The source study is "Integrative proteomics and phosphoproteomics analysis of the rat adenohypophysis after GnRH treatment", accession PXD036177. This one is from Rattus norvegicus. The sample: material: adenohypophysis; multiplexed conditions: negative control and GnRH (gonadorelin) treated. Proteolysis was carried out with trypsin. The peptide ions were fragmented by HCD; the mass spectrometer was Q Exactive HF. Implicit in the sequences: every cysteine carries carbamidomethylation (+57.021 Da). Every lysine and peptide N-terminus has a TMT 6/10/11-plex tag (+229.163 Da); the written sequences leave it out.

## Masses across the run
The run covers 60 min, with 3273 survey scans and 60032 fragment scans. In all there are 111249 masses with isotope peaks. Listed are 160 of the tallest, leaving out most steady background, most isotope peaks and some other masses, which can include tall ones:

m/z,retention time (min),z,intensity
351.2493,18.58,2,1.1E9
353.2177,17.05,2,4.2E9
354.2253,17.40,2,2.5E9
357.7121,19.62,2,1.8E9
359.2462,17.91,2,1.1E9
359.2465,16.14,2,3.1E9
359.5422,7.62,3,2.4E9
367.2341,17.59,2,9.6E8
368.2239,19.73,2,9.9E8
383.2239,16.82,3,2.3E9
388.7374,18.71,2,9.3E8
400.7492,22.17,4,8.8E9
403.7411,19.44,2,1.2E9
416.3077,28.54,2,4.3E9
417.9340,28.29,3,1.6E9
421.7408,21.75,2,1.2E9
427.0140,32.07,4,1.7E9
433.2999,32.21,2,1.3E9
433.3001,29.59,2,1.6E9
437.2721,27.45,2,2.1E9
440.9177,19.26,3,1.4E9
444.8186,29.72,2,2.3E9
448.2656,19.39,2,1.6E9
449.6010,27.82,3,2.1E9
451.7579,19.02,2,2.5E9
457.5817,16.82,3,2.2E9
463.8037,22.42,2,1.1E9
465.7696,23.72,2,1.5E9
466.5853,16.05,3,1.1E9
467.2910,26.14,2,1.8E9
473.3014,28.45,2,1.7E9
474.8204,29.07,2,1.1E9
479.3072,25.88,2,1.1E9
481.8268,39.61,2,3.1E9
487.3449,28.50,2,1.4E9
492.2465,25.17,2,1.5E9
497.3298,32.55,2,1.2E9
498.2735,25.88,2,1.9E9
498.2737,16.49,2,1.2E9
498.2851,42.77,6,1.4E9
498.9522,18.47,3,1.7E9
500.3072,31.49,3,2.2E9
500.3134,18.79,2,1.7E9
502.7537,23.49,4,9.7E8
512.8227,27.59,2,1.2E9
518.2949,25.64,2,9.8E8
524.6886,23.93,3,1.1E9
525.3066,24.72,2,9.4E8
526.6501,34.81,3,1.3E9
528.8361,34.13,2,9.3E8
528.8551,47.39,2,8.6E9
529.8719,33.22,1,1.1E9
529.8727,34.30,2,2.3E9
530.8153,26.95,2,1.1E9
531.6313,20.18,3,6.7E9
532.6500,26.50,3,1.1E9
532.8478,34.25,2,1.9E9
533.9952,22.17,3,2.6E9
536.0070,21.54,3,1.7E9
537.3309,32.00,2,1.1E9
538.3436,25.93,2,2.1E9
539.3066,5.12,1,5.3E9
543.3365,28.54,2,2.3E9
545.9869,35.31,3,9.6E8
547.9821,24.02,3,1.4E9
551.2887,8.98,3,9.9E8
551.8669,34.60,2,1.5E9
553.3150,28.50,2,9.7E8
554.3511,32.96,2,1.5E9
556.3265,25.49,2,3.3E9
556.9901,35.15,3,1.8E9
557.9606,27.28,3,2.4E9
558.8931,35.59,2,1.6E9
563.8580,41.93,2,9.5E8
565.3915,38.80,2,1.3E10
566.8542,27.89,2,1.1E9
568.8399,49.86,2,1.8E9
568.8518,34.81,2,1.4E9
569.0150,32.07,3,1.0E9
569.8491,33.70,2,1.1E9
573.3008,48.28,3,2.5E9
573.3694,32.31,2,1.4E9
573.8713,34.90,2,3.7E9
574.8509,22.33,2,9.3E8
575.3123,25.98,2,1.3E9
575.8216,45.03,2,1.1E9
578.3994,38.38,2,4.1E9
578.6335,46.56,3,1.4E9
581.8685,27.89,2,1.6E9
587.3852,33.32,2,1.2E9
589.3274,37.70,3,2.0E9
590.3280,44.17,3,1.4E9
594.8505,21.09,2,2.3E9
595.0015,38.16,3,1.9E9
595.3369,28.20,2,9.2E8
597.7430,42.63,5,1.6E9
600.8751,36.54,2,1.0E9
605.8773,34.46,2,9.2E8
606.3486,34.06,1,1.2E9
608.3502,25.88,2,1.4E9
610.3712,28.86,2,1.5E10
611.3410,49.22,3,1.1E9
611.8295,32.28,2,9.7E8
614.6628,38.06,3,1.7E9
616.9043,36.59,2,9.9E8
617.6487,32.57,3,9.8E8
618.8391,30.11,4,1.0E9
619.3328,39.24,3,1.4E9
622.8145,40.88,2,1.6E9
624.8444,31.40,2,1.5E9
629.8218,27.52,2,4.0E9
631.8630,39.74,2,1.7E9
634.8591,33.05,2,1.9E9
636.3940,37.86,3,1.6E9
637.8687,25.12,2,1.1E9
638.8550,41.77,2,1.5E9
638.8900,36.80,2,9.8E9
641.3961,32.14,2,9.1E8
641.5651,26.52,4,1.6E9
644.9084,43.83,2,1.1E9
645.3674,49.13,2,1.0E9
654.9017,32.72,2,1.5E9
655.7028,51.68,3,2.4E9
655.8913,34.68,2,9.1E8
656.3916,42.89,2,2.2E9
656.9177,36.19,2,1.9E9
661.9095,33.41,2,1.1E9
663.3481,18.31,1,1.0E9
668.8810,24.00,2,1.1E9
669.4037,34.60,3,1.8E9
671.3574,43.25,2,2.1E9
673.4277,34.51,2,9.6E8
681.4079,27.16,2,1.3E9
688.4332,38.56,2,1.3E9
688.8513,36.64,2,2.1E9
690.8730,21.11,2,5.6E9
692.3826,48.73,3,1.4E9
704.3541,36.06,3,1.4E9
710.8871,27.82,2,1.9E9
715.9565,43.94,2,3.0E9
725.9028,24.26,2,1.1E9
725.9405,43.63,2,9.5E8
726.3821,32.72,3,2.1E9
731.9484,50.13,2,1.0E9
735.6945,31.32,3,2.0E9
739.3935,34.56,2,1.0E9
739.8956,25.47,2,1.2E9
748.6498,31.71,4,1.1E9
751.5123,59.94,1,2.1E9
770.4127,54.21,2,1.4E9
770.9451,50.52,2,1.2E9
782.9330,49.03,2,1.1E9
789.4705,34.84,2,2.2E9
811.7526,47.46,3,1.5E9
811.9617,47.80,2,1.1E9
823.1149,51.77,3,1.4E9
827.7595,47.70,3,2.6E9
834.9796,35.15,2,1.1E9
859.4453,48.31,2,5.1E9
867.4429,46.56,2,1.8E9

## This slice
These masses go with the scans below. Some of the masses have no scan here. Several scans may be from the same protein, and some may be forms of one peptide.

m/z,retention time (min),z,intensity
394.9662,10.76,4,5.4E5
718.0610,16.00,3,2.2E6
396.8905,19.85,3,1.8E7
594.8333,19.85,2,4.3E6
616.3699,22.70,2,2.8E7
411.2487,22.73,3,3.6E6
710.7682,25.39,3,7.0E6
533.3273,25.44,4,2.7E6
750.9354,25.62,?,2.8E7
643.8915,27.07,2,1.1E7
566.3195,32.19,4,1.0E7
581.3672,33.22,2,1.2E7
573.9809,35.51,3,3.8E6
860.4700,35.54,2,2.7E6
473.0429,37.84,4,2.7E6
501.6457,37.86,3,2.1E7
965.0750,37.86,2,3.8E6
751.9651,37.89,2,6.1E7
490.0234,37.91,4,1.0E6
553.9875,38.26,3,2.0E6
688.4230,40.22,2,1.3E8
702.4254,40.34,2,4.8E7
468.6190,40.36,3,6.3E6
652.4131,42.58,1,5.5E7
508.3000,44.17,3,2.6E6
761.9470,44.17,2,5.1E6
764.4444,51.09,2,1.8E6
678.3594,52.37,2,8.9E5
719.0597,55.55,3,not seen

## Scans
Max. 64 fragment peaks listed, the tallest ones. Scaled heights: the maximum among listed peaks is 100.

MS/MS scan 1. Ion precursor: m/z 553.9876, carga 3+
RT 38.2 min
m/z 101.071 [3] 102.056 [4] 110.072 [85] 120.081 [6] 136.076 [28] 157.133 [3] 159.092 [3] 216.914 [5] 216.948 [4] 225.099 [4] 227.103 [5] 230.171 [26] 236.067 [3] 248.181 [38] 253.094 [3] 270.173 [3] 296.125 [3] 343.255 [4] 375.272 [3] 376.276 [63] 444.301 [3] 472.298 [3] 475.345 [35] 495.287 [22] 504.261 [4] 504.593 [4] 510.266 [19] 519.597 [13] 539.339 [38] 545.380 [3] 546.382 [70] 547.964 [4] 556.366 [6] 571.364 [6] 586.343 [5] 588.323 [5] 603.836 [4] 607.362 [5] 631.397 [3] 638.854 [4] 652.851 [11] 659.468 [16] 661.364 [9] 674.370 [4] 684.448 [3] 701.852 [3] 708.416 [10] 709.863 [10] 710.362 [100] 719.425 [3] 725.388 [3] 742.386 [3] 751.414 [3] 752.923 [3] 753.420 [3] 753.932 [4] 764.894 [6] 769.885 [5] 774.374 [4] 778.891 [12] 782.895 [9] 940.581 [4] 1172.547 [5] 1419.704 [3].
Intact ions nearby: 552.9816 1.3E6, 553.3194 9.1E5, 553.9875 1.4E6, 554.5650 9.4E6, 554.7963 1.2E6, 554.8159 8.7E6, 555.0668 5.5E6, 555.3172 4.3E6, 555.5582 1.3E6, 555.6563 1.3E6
Peptide matches:
#1 ITYTPESVYK via the M+1 peak | 0.98
From: Schlafen family member 5 (Slfn5, A0A096MK60)
Peak labels:
y1 376.28
y2 539.34
Y immonium 136.08
tag ion 230.17
b4 708.42
b3 607.36
E immonium 102.06
b1 343.26
b2 444.30
y2^2 270.17

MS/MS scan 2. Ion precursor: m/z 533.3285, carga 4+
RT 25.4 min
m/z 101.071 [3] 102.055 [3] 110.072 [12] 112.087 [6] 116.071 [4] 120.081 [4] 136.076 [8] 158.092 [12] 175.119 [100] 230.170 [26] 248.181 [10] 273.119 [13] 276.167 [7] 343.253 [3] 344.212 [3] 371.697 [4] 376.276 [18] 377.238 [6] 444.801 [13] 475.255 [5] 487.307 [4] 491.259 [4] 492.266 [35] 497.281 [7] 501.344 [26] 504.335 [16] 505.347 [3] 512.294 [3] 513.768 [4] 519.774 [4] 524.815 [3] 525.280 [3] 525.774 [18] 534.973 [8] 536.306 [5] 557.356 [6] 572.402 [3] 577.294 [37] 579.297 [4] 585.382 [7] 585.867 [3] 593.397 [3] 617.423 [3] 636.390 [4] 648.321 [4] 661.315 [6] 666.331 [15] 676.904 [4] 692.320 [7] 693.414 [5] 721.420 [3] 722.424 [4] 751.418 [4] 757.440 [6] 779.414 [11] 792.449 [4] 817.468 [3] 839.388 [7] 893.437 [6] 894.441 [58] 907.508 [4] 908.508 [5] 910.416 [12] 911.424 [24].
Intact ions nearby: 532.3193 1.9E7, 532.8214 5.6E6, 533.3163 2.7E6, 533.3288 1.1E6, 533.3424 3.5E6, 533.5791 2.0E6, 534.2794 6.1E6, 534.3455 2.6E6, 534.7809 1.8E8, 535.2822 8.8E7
Peptide matches:
#1 ITSKPQGTNQIQK | 0.90
From: Splicing factor, arginine/serine-rich 14 (Predicted) (Sugp2, A6KA71)
Peak labels:
tag ion 230.17
y1 376.28
y2 504.34
b4^2 444.80
b6^2 557.36
b10^2 757.44
b9^2 693.41
b8^2 636.39
y2-NH3 487.31
b1 343.25
Q immonium 101.07
b7^2 585.87
y3 617.42

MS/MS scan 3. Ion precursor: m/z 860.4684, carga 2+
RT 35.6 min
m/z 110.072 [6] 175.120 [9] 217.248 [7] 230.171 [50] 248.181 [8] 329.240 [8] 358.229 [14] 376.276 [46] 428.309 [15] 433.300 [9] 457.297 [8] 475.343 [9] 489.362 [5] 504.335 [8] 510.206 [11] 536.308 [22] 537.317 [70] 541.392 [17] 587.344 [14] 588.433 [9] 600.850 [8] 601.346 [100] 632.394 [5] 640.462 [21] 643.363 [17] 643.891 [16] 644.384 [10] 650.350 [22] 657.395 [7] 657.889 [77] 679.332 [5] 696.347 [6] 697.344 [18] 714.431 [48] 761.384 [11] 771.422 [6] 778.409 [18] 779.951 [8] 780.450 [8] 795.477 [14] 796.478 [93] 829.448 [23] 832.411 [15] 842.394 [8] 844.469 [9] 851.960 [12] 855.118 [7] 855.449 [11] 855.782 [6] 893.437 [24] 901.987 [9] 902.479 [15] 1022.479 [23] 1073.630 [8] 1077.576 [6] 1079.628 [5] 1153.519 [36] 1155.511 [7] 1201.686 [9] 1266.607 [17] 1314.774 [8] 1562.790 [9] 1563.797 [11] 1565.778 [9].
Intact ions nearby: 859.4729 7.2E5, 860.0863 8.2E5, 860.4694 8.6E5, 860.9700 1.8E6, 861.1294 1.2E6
Peptide matches:
#1 QVADQMWQAGK | 0.90
From: Protein YIPF3 (Yipf3, Q6TUD4)
Peak labels:
tag ion 230.17
y1 376.28
b4 643.36
b1 358.23
prec-NH3^2 851.96
y2 433.30
y3 504.34
b2 457.30
b5 771.42
y7 1077.58
y4 632.39

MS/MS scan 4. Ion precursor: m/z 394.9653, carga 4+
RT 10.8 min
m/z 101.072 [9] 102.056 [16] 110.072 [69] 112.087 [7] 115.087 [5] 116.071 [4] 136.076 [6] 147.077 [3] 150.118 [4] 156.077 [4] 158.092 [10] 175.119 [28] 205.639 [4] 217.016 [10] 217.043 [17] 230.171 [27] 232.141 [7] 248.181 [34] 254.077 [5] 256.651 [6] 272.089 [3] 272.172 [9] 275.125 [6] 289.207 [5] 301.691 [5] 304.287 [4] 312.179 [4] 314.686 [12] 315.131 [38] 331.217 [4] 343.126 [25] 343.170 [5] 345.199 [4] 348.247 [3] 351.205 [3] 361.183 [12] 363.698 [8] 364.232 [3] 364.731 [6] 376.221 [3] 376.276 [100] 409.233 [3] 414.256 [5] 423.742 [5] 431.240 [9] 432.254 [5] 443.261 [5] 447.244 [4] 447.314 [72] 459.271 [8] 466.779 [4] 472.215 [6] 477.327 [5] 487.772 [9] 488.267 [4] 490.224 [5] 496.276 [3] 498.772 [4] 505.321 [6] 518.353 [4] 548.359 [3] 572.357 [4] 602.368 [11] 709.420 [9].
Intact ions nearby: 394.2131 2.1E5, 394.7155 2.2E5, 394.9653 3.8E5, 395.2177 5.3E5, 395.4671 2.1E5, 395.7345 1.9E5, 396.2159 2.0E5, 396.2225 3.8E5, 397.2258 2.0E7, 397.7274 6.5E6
Peptide matches:
#1 TQLHHQLEEGR | 0.99
From: Unconventional myosin-Va (Myo5c, A6I1B7)
Peak labels:
H immonium 110.07
y1 175.12
tag ion 230.17
E immonium 102.06
y3 361.18
y1-NH3 158.09
b4 709.42
Q immonium 101.07
b6^2 487.77
b2 459.27
R-NH3 immonium 112.09
y2 232.14
y4-H2O 472.22
y4 490.22
b5^2 423.74
y3-H2O 343.17
b1 331.22
b3 572.36

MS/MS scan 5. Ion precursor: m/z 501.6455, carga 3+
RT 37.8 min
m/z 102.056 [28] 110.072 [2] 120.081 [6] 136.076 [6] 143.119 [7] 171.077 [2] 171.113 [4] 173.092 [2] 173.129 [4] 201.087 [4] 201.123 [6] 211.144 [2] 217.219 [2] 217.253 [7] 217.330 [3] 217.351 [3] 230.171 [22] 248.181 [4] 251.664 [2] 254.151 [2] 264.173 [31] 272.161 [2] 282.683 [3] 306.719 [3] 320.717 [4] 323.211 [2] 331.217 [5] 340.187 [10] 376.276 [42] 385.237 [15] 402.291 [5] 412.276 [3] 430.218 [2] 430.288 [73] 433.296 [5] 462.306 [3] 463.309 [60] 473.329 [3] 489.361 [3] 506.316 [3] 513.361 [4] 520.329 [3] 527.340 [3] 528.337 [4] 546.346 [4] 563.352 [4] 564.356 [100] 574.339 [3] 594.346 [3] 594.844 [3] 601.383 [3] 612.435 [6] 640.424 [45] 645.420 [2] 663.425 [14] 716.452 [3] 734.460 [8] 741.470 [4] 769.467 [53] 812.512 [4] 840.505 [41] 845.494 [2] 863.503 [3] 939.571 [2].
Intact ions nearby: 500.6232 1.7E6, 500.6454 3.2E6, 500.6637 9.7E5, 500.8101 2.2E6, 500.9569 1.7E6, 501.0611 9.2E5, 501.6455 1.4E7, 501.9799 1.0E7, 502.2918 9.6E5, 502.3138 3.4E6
Peptide matches:
#1 TVPIEAVTSK | 0.99
From: Src substrate cortactin (Cttn, Q66HL2)
Peak labels:
y3 564.36
b2 430.29
y2 463.31
b5 769.47
b4 640.42
y1 376.28
b6 840.51
E immonium 102.06
tag ion 230.17
y4 663.43
int(PIE) 340.19
y5 734.46
int(AV-CO) 143.12
int(VT) 201.12
a2 402.29
b1 331.22
int(EA) 201.09
int(AV) 171.11
y3-H2O 546.35
a5 741.47
a6 812.51
int(VT-CO) 173.13
b2-H2O 412.28
y6 863.50
b3 527.34
y5-H2O 716.45
y3^2 282.68
int(PI) 211.14
int(EA-CO) 173.09
b7 939.57
y6-H2O 845.49
int(AVT-H2O) 254.15
y4-H2O 645.42
y4-H2O^2 323.21
int(AVT) 272.16

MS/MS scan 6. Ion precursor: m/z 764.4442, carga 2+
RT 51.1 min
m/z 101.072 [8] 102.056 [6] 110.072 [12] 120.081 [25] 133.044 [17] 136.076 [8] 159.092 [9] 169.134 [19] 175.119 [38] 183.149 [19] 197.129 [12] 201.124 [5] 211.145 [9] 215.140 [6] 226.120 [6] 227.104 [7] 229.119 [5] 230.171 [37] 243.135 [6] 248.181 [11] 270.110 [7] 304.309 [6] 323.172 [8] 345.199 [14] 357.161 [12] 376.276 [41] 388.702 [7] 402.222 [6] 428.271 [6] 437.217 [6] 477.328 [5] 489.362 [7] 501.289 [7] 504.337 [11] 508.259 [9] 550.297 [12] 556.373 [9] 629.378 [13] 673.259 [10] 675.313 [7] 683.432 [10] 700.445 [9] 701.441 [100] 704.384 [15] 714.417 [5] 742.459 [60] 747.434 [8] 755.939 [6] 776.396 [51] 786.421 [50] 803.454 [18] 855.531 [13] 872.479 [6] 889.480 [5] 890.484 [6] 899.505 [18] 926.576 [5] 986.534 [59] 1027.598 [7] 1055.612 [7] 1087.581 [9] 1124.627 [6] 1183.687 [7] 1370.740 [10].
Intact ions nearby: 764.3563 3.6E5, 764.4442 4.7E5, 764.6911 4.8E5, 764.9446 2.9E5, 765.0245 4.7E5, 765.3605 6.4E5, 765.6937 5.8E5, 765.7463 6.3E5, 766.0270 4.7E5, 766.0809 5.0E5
Peptide matches:
#1 DGVGLDLPPLFR | 0.99
From: Schlafen family member 5 (Slfn5, A0A096MK60)
Peak labels:
y6 742.46
b6 786.42
y1 175.12
tag ion 230.17
F immonium 120.08
b7 899.51
b1 345.20
y5 629.38
b3 501.29
y11 1183.69
y9 1027.60
b2 402.22

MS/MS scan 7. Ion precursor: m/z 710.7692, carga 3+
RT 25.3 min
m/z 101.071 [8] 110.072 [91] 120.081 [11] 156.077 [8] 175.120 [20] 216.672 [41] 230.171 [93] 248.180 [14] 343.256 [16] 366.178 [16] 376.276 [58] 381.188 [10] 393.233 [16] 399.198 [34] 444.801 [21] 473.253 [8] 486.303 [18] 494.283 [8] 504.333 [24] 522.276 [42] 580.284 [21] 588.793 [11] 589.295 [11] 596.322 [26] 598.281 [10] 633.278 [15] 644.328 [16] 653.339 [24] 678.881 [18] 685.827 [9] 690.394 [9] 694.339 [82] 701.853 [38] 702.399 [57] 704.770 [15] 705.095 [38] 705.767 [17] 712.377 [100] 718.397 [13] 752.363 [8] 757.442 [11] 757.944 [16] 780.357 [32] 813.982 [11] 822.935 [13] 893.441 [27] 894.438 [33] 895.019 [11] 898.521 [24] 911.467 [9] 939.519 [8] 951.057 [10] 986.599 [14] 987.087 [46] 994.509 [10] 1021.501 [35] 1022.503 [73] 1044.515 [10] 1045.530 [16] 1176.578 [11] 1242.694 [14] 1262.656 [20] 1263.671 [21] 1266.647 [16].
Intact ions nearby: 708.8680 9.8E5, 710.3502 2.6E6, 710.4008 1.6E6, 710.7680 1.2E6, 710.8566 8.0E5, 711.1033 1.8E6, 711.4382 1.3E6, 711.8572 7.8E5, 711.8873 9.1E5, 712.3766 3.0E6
Same neutral mass as scan 2, in a different charge state and at about the same time. The peaks in common include scan 2's b1, b4^2, b10^2, y1 and y2.
Peptide matches:
#1 ITSKPQGTNQIQK | 0.90
From: Splicing factor, arginine/serine-rich 14 (Predicted) (Sugp2, A6KA71)
Peak labels:
tag ion 230.17
y1 376.28
prec-NH3^3 705.10
y2 504.33
b4^2 444.80
b1 343.26
b10^2 isotope 757.94
prec-H2O^3 704.77
y9 1242.69
b10^2 757.44
b11^2 813.98
Q immonium 101.07
Looks chimeric with: YEPVPNDK (2+, m/z 710.40): b2 522.28, y4 702.40, b4 718.40, y6 898.52, b7 1044.52

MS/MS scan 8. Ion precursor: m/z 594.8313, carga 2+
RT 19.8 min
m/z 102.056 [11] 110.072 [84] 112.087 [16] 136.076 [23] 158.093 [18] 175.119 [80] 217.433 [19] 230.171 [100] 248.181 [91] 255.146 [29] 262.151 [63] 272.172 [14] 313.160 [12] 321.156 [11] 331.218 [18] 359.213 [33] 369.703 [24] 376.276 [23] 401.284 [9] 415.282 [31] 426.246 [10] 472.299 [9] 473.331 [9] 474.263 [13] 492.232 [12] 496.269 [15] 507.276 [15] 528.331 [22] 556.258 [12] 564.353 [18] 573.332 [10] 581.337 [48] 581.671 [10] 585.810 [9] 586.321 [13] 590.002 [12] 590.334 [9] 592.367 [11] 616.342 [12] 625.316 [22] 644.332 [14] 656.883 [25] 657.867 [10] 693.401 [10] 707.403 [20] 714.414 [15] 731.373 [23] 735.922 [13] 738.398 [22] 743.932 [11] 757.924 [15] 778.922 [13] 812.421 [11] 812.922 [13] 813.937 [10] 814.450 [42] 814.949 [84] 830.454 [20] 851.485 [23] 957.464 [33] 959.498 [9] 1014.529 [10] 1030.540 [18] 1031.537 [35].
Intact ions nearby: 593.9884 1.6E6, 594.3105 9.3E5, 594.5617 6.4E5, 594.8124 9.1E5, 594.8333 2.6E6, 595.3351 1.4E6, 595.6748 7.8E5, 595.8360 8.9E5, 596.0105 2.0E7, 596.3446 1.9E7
Peptide matches:
#1 EHELLYR | 0.99
From: MTCL family member 3 (Mtcl3, A0ABK0L8H3)
Peak labels:
tag ion 230.17
H immonium 110.07
y1 175.12
b1 359.21
b4^2 369.70
b5 851.49
Y immonium 136.08
b4 738.40
b3 625.32
y6 830.45
y4 564.35
a1 331.22
y1-NH3 158.09
R-NH3 immonium 112.09
b2 496.27
prec-NH3^2 586.32
y2-NH3 321.16
E immonium 102.06
b5^2 426.25

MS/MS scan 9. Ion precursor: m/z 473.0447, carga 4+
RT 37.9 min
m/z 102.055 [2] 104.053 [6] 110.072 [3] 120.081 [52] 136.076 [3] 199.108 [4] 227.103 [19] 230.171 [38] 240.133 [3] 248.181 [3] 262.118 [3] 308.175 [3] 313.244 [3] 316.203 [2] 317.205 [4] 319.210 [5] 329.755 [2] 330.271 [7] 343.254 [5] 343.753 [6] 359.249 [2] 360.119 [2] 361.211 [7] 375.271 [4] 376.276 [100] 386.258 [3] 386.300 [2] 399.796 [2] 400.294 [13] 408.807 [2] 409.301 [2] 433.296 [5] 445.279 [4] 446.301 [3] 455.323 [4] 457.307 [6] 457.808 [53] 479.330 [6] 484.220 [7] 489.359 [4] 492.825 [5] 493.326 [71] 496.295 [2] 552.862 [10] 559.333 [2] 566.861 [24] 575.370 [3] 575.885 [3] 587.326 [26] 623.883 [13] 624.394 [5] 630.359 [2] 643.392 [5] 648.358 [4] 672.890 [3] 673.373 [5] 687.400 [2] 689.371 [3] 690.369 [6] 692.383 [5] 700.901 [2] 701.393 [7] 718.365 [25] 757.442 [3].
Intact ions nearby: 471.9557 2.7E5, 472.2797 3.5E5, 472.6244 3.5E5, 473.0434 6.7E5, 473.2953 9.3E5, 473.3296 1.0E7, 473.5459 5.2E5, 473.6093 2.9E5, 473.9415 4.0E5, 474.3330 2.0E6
Peptide matches:
#1 KVINAFDD[Dehydrated]GLK | 0.85
From: Globin a1 (Hbb-b1, Q62669)
Peak labels:
y1 376.28
F immonium 120.08
tag ion 230.17
b3^2 400.29
b7^2 623.88
b2^2 343.75
b9-NH3^2 692.38
y4 643.39
y2 489.36
b10^2 757.44
b9^2 700.90
int(FDD[Dehydrated]) 360.12
y1-NH3 359.25

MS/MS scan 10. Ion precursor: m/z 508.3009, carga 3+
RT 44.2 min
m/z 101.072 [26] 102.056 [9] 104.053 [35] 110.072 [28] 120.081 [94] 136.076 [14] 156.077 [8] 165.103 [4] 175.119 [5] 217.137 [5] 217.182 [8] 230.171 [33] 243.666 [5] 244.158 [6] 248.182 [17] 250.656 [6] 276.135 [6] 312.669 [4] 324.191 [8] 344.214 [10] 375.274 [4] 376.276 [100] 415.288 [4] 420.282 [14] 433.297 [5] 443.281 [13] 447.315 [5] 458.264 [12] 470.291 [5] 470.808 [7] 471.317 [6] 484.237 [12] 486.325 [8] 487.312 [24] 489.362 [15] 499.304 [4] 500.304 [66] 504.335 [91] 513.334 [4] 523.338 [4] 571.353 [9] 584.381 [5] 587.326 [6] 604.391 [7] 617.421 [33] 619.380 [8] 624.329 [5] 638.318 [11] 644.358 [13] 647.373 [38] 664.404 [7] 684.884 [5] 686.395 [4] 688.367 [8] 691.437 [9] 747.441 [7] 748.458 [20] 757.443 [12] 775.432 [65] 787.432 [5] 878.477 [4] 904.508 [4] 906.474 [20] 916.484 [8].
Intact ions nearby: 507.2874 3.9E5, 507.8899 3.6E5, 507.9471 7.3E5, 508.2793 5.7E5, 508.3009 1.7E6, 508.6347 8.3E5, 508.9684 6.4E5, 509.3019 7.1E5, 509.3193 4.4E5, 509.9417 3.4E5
Peptide matches:
#1 NVGFQMLQK | 0.99
From: Splicing factor, arginine/serine-rich 14 (Predicted) (Sugp2, A6KA71)
Peak labels:
y1 376.28
F immonium 120.08
y2 504.34
b3 500.30
b5 775.43
b4 647.37
M immonium 104.05
y3 617.42
tag ion 230.17
Q immonium 101.07
y2-NH3 487.31
b6 906.47
y4 748.46
b2 443.28
b1 344.21
y2-H2O 486.33
a4 619.38
a5 747.44
y2-NH3^2 244.16
int(FQ) 276.14
a6 878.48
a2 415.29

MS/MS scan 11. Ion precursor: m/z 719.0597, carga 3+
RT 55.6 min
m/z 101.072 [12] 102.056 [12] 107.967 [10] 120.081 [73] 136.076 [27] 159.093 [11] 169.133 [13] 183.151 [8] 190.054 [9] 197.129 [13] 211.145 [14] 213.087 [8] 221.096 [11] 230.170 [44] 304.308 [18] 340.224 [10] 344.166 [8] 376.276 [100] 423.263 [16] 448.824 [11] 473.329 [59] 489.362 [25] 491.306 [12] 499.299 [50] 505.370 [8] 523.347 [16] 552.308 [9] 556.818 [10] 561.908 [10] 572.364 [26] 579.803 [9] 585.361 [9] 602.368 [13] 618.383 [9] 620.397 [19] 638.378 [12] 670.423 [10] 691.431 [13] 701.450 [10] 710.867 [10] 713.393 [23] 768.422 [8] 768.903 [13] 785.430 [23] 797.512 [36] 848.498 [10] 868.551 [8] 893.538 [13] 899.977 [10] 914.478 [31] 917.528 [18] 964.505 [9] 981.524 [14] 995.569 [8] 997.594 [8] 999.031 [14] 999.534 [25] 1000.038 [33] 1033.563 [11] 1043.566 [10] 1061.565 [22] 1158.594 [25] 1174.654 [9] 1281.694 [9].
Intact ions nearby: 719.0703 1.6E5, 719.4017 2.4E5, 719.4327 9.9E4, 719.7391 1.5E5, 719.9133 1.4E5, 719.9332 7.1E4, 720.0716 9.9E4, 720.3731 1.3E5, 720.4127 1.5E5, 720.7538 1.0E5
Peptide matches:
#1 MLPVDEFLPVM[Oxidation]FDK | 0.99
From: procollagen galactosyltransferase (Colgalt1, A6K9X0)
Peak labels:
y1 376.28
F immonium 120.08
tag ion 230.17
b6 914.48
b5 785.43
prec-NH3^3 713.39
b7 1061.57
y6 981.52
y2 491.31
y3 638.38
E immonium 102.06
a7 1033.56
b4 670.42
b7-H2O 1043.57
y6-NH3 964.51
b8 1174.65
int(PVM[Oxidation]) 344.17

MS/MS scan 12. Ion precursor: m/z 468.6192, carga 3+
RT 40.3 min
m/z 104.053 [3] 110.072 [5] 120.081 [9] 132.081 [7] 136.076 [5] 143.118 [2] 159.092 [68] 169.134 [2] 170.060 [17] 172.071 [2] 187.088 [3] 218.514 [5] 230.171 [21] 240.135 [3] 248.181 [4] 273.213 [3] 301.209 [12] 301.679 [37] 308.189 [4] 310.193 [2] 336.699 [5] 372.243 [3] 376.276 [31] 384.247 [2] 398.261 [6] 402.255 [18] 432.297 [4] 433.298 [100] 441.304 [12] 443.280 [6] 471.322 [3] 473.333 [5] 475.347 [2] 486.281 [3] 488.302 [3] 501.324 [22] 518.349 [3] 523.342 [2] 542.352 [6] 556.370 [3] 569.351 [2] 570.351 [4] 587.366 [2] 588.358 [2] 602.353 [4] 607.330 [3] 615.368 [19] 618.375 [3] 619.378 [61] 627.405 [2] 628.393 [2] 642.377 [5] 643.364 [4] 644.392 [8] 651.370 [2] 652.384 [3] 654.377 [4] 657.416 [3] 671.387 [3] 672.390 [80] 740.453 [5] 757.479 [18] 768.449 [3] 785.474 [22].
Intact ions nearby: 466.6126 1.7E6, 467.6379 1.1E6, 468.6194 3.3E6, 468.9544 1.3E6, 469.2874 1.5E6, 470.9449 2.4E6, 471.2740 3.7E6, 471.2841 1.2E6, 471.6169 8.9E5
Peptide matches:
#1 ATVNGLWGK | 0.99
From: Globin a1 (Hbb-b1, Q62669)
Peak labels:
y2 433.30
b5 672.39
W immonium 159.09
y3 619.38
y3-NH3^2 301.68
y1 376.28
b3 501.32
b6 785.47
tag ion 230.17
b4 615.37
a6 757.48
b2 402.26
b1 301.21
a5 644.39
a3 473.33
b5-H2O 654.38
y3-NH3 602.35
b6-NH3 768.45
a1 273.21
int(NG) 172.07
y3^2 310.19
b2-H2O 384.25

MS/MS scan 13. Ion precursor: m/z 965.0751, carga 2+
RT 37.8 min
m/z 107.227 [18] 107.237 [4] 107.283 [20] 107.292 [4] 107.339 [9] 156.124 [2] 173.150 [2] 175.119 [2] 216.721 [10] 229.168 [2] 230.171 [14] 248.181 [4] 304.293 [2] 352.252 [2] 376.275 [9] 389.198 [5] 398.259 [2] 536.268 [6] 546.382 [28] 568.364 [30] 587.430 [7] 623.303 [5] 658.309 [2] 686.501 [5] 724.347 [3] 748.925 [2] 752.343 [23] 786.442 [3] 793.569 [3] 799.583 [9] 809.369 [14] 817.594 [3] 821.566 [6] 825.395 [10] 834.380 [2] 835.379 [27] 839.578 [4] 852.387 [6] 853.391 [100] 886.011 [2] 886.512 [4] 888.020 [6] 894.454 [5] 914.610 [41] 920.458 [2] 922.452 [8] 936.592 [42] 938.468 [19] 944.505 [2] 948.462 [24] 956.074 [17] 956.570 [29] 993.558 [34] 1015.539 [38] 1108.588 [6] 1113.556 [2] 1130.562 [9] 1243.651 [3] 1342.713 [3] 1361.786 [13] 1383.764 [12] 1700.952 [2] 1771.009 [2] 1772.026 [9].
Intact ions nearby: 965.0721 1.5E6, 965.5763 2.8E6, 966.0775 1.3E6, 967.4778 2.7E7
Peptide matches:
#1 KVINAFDDGLK and a sodium ion in place of a proton (+21.982 Da), position not fixed by the fragments | 0.55
From: Globin a1 (Hbb-b1, Q62669), if the peptide is right
Peak labels:
prec-NH3^2 956.57
y3 546.38
prec-H2O^2 956.07
tag ion 230.17
b8 1383.76
y8 1130.56
b3 799.58
y1 376.28
b1 587.43
b2 686.50
y9 1243.65
y10 1342.71
y8-NH3 1113.56

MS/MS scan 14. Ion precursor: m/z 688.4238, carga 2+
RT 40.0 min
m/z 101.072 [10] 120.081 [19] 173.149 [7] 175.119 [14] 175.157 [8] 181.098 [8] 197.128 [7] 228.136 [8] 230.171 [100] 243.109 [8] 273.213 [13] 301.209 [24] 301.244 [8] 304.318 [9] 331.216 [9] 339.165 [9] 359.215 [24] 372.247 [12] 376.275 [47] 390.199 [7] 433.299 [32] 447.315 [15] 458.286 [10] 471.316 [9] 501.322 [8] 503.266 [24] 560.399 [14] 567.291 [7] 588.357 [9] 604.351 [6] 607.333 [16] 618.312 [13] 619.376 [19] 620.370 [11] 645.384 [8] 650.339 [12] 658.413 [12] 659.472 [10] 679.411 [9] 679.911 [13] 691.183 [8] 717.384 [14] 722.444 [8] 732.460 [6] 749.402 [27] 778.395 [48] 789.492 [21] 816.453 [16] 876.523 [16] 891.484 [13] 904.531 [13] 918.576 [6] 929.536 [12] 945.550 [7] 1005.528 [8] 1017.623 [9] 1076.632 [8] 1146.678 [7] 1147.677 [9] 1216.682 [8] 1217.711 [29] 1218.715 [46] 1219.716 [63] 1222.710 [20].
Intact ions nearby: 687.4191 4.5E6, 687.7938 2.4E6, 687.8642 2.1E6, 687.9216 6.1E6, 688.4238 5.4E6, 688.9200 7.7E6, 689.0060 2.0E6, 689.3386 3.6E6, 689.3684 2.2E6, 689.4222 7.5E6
Peptide matches:
#1 EVCVVLAK | 0.99
From: Charged multivesicular body protein 3 (Chmp3, Q8CGS4)
Peak labels:
tag ion 230.17
y1 376.28
b1 359.22
b5 816.45
y2 447.32
y3 560.40
b4 717.38
prec-NH3^2 679.91
b3 618.31
b6 929.54
b2 458.29
y4 659.47
prec-H2O^2 679.41
a1 331.22
y7 1017.62
y6 918.58
Looks chimeric with: ATVSGLWGK (2+, m/z 688.92): y2 433.30, b3 501.32, b4 588.36, y3 619.38, b5 645.38, y4 732.46, y6 876.52, y8 1076.63

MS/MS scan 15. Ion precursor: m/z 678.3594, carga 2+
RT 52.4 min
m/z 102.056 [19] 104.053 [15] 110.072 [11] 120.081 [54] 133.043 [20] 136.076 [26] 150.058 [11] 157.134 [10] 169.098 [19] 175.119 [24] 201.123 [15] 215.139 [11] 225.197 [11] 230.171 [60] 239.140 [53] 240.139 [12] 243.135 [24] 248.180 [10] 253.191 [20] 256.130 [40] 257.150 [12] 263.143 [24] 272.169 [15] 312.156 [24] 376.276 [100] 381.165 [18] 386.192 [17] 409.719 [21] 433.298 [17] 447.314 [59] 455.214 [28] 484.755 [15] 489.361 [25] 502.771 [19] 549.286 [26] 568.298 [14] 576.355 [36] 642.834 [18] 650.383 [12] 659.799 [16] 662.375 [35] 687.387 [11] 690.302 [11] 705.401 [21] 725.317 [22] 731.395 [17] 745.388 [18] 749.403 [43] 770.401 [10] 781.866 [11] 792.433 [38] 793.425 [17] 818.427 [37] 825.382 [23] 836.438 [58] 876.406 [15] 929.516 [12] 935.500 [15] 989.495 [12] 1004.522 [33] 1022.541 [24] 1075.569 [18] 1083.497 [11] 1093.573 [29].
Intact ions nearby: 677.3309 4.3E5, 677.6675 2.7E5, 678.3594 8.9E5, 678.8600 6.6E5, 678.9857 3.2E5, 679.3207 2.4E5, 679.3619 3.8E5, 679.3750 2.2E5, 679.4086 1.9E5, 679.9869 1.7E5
Peptide matches:
#1 FGDLSSVSAIM | 0.99
From: Globin a1 (Hbb-b1, Q62669)
Peak labels:
tag ion 230.17
b6 836.44
F immonium 120.08
b5 749.40
b6-H2O 818.43
b4 662.38
b8-H2O 1004.52
b9 1093.57
b3 549.29
y2 263.14
b8 1022.54
b9-H2O 1075.57
b5-H2O 731.40
b7 935.50
M immonium 104.05
y1 150.06

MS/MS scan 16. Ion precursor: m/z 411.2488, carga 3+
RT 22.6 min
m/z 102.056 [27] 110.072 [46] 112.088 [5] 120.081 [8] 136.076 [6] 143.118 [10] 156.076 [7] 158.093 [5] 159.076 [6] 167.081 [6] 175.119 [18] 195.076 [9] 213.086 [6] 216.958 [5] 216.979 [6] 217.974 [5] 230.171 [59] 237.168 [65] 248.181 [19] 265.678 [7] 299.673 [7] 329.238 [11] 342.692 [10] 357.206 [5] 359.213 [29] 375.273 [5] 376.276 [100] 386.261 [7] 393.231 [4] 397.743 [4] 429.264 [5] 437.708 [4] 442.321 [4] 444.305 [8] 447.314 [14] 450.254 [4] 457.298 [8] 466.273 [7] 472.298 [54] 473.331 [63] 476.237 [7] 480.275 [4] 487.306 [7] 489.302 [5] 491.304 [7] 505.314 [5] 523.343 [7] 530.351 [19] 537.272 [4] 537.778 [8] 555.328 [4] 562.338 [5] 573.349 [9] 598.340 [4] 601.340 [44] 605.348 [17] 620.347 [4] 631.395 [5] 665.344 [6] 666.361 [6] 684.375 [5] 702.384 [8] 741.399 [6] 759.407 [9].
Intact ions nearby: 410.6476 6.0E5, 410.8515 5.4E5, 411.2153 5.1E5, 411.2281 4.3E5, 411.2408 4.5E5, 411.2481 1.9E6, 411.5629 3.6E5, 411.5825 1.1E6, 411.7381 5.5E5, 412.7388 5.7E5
Peptide matches:
#1 ELETGPK | 0.99
From: Src substrate cortactin (Cttn, Q66HL2)
Peak labels:
y1 376.28
y2^2 237.17
y2 473.33
tag ion 230.17
b2 472.30
b3 601.34
b1 359.21
E immonium 102.06
y3 530.35
a3 573.35
b5 759.41
b4 702.38
a2 444.31
y3^2 265.68
int(TG) 159.08
b5-H2O 741.40
y4 631.40
b4-H2O 684.38

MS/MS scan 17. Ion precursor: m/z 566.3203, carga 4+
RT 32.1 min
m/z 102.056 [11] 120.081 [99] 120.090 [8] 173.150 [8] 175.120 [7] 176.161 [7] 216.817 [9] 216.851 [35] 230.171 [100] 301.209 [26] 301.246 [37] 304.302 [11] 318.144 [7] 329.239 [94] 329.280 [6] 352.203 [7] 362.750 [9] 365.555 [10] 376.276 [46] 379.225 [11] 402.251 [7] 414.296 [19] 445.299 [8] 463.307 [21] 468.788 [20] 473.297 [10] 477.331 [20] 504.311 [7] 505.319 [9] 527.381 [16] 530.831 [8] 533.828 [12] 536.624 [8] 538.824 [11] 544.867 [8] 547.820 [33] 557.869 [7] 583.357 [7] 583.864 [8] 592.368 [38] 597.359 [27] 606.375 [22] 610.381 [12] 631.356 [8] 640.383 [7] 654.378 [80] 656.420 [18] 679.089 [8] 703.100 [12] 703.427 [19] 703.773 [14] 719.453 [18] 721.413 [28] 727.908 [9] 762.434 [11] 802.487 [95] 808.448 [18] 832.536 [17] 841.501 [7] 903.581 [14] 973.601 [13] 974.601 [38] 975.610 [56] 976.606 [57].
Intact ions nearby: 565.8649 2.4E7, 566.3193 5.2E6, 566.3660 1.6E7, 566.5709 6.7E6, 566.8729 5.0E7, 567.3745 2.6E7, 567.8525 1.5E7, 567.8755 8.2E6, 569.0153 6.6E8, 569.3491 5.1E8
Peptide matches: unassigned

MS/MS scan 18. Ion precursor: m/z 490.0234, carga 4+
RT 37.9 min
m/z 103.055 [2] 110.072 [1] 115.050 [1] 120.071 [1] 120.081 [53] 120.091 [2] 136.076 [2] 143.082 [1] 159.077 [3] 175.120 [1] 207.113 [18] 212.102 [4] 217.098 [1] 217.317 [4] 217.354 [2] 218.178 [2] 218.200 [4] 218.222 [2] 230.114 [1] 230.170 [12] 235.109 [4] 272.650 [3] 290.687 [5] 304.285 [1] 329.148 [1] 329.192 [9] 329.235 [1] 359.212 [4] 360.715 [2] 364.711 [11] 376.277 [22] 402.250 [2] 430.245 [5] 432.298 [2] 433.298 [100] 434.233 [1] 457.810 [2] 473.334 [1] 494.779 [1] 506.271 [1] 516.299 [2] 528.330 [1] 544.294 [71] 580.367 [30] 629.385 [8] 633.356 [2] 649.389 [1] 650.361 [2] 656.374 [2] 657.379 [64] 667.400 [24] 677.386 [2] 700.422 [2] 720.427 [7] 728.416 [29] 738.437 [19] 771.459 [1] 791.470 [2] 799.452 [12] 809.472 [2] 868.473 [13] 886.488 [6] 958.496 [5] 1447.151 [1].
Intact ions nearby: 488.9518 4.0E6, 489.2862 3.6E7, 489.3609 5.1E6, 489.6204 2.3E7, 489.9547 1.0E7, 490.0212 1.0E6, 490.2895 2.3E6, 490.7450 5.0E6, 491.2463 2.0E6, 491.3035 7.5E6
Peptide matches: none found

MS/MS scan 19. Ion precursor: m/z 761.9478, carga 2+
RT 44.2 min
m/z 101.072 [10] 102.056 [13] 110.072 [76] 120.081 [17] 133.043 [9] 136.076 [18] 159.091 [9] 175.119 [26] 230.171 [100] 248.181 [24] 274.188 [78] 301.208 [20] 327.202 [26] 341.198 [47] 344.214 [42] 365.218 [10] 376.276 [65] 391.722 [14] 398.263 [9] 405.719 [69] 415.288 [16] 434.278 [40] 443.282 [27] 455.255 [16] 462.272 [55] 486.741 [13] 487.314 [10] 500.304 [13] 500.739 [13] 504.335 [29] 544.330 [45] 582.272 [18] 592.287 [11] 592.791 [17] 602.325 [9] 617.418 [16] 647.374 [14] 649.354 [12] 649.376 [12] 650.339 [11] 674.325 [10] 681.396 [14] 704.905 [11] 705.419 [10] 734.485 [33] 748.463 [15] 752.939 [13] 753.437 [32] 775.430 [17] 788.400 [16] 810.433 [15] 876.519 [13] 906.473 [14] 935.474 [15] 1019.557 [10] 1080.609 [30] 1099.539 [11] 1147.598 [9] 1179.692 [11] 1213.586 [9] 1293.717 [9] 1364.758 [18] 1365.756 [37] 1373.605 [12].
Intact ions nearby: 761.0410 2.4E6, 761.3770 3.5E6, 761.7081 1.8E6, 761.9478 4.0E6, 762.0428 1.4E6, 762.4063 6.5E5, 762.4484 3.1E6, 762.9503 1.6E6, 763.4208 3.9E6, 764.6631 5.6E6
The same neutral mass as scan 10, at another charge and at about the same time. The peaks in common include scan 10's b3, b4, b5, b6, y1, y2, y3 and y4.
Peptide matches:
#1 NVGFQMLQK | 0.99
From: Splicing factor, arginine/serine-rich 14 (Predicted) (Sugp2, A6KA71)
Peak labels:
tag ion 230.17
y1 376.28
b1 344.21
prec-NH3^2 753.44
y7 1080.61
y2 504.34
b2 443.28
F immonium 120.08
b5 775.43
y3 617.42
a2 415.29
y4 748.46
b6 906.47
b4 647.37
y5 876.52
b3 500.30
prec-H2O^2 752.94
y2-NH3 487.31
Q immonium 101.07
b7 1019.56
Looks chimeric with: GVTGHEVCNYFWNVDVR (3+, m/z 761.04): y1 175.12, y2 274.19, b4 544.33, y5 602.33, b6 810.43, y7 935.47

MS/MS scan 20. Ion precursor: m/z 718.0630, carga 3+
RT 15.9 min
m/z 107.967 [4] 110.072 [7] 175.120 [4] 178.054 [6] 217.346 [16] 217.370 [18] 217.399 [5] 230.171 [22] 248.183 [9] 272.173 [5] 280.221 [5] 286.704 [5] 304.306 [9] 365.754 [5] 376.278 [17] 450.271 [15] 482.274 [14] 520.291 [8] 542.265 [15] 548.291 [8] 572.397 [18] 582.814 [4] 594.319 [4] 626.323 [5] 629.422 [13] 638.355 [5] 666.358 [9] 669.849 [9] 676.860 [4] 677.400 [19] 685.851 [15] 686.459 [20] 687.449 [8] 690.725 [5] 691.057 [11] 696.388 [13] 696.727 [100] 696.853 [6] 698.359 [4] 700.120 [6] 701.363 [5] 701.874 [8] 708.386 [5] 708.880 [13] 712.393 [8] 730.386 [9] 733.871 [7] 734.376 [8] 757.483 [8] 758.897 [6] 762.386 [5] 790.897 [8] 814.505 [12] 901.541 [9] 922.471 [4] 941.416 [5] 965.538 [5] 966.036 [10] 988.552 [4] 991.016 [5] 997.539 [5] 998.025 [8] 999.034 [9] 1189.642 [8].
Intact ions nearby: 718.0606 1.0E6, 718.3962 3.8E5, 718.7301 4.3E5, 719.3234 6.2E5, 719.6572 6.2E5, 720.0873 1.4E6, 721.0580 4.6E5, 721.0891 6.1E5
Peptide matches:
#1 KM[Oxidation]NDSNSSGAGGPVK | 0.99
From: Ras-related protein Rab-8B (Rab8b, P70550)
Peak labels:
prec-CH4SO^3 696.73
tag ion 230.17
y3 572.40
y1 376.28
b4^2 482.27
y4 629.42
y7 814.51
y8 901.54
b8^2 669.85
y11 1189.64
b10^2 isotope 734.38
y6 757.48
prec-NH3^3 712.39
b12^2 790.90
b10^2 733.87
b7^2 626.32
b11^2 762.39
y3^2 286.70
y13-NH3^2 701.36
b9^2 698.36
b6^2 582.81

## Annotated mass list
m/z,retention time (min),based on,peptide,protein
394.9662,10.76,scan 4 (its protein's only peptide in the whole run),TQLHHQLEEGR,Myo5c (rests on one peptide)
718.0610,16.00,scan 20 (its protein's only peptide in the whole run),KM[Oxidation]NDSNSSGAGGPVK,Rab8b (rests on one peptide)
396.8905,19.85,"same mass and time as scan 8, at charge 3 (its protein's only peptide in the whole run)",EHELLYR,Mtcl3 (rests on one peptide)
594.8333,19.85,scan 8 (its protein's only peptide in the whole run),EHELLYR,Mtcl3 (rests on one peptide)
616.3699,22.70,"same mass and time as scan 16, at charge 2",ELETGPK,Cttn
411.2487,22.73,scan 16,ELETGPK,Cttn
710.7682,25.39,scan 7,ITSKPQGTNQIQK,Sugp2
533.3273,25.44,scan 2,ITSKPQGTNQIQK,Sugp2
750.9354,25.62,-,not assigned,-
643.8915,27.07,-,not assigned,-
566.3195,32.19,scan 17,not assigned,-
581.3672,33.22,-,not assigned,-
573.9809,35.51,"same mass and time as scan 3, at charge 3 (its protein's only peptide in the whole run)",QVADQMWQAGK,Yipf3 (rests on one peptide)
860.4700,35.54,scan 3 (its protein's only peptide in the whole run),QVADQMWQAGK,Yipf3 (rests on one peptide)
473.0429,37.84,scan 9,KVINAFDD[Dehydrated]GLK,Hbb-b1
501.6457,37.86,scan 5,TVPIEAVTSK,Cttn
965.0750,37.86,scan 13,KVINAFDDGLK + a sodium ion in place of a proton (+21.982 Da) (site open) (uncertain),"Hbb-b1, if the peptide is right"
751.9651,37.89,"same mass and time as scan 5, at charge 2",TVPIEAVTSK,Cttn
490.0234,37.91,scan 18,not assigned,-
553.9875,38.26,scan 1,ITYTPESVYK via the M+1 peak,Slfn5
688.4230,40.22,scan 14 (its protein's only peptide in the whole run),EVCVVLAK,Chmp3 (rests on one peptide)
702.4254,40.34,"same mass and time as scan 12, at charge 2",ATVNGLWGK,Hbb-b1
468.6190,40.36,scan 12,ATVNGLWGK,Hbb-b1
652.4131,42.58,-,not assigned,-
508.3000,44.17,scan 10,NVGFQMLQK,Sugp2
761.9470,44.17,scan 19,NVGFQMLQK,Sugp2
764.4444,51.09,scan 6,DGVGLDLPPLFR,Slfn5
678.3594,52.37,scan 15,FGDLSSVSAIM,Hbb-b1
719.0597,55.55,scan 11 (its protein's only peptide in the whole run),MLPVDEFLPVM[Oxidation]FDK,Colgalt1 (rests on one peptide)

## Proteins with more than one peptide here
- Scans 1 and 6: 2 peptides of Schlafen family member 5 (Slfn5, A0A096MK60). These scans cover residues 128-139 and 436-445 of its 940 residues.
- Scans 2, 7, 10 and 19: 2 peptides of Splicing factor, arginine/serine-rich 14 (Predicted) (Sugp2, A6KA71). These scans cover residues 251-263 and 999-1007 of its 1068 residues.
- Scans 5 and 16: 2 peptides of Src substrate cortactin (Cttn, Q66HL2). These scans cover residues 73-79 and 300-309 of its 509 residues.
- Scans 9, 12 and 15: 3 peptides of Globin a1 (Hbb-b1, Q62669). These scans cover residues 10-18, 46-56 and 67-77 of its 147 residues. Scan 13 may belong here too.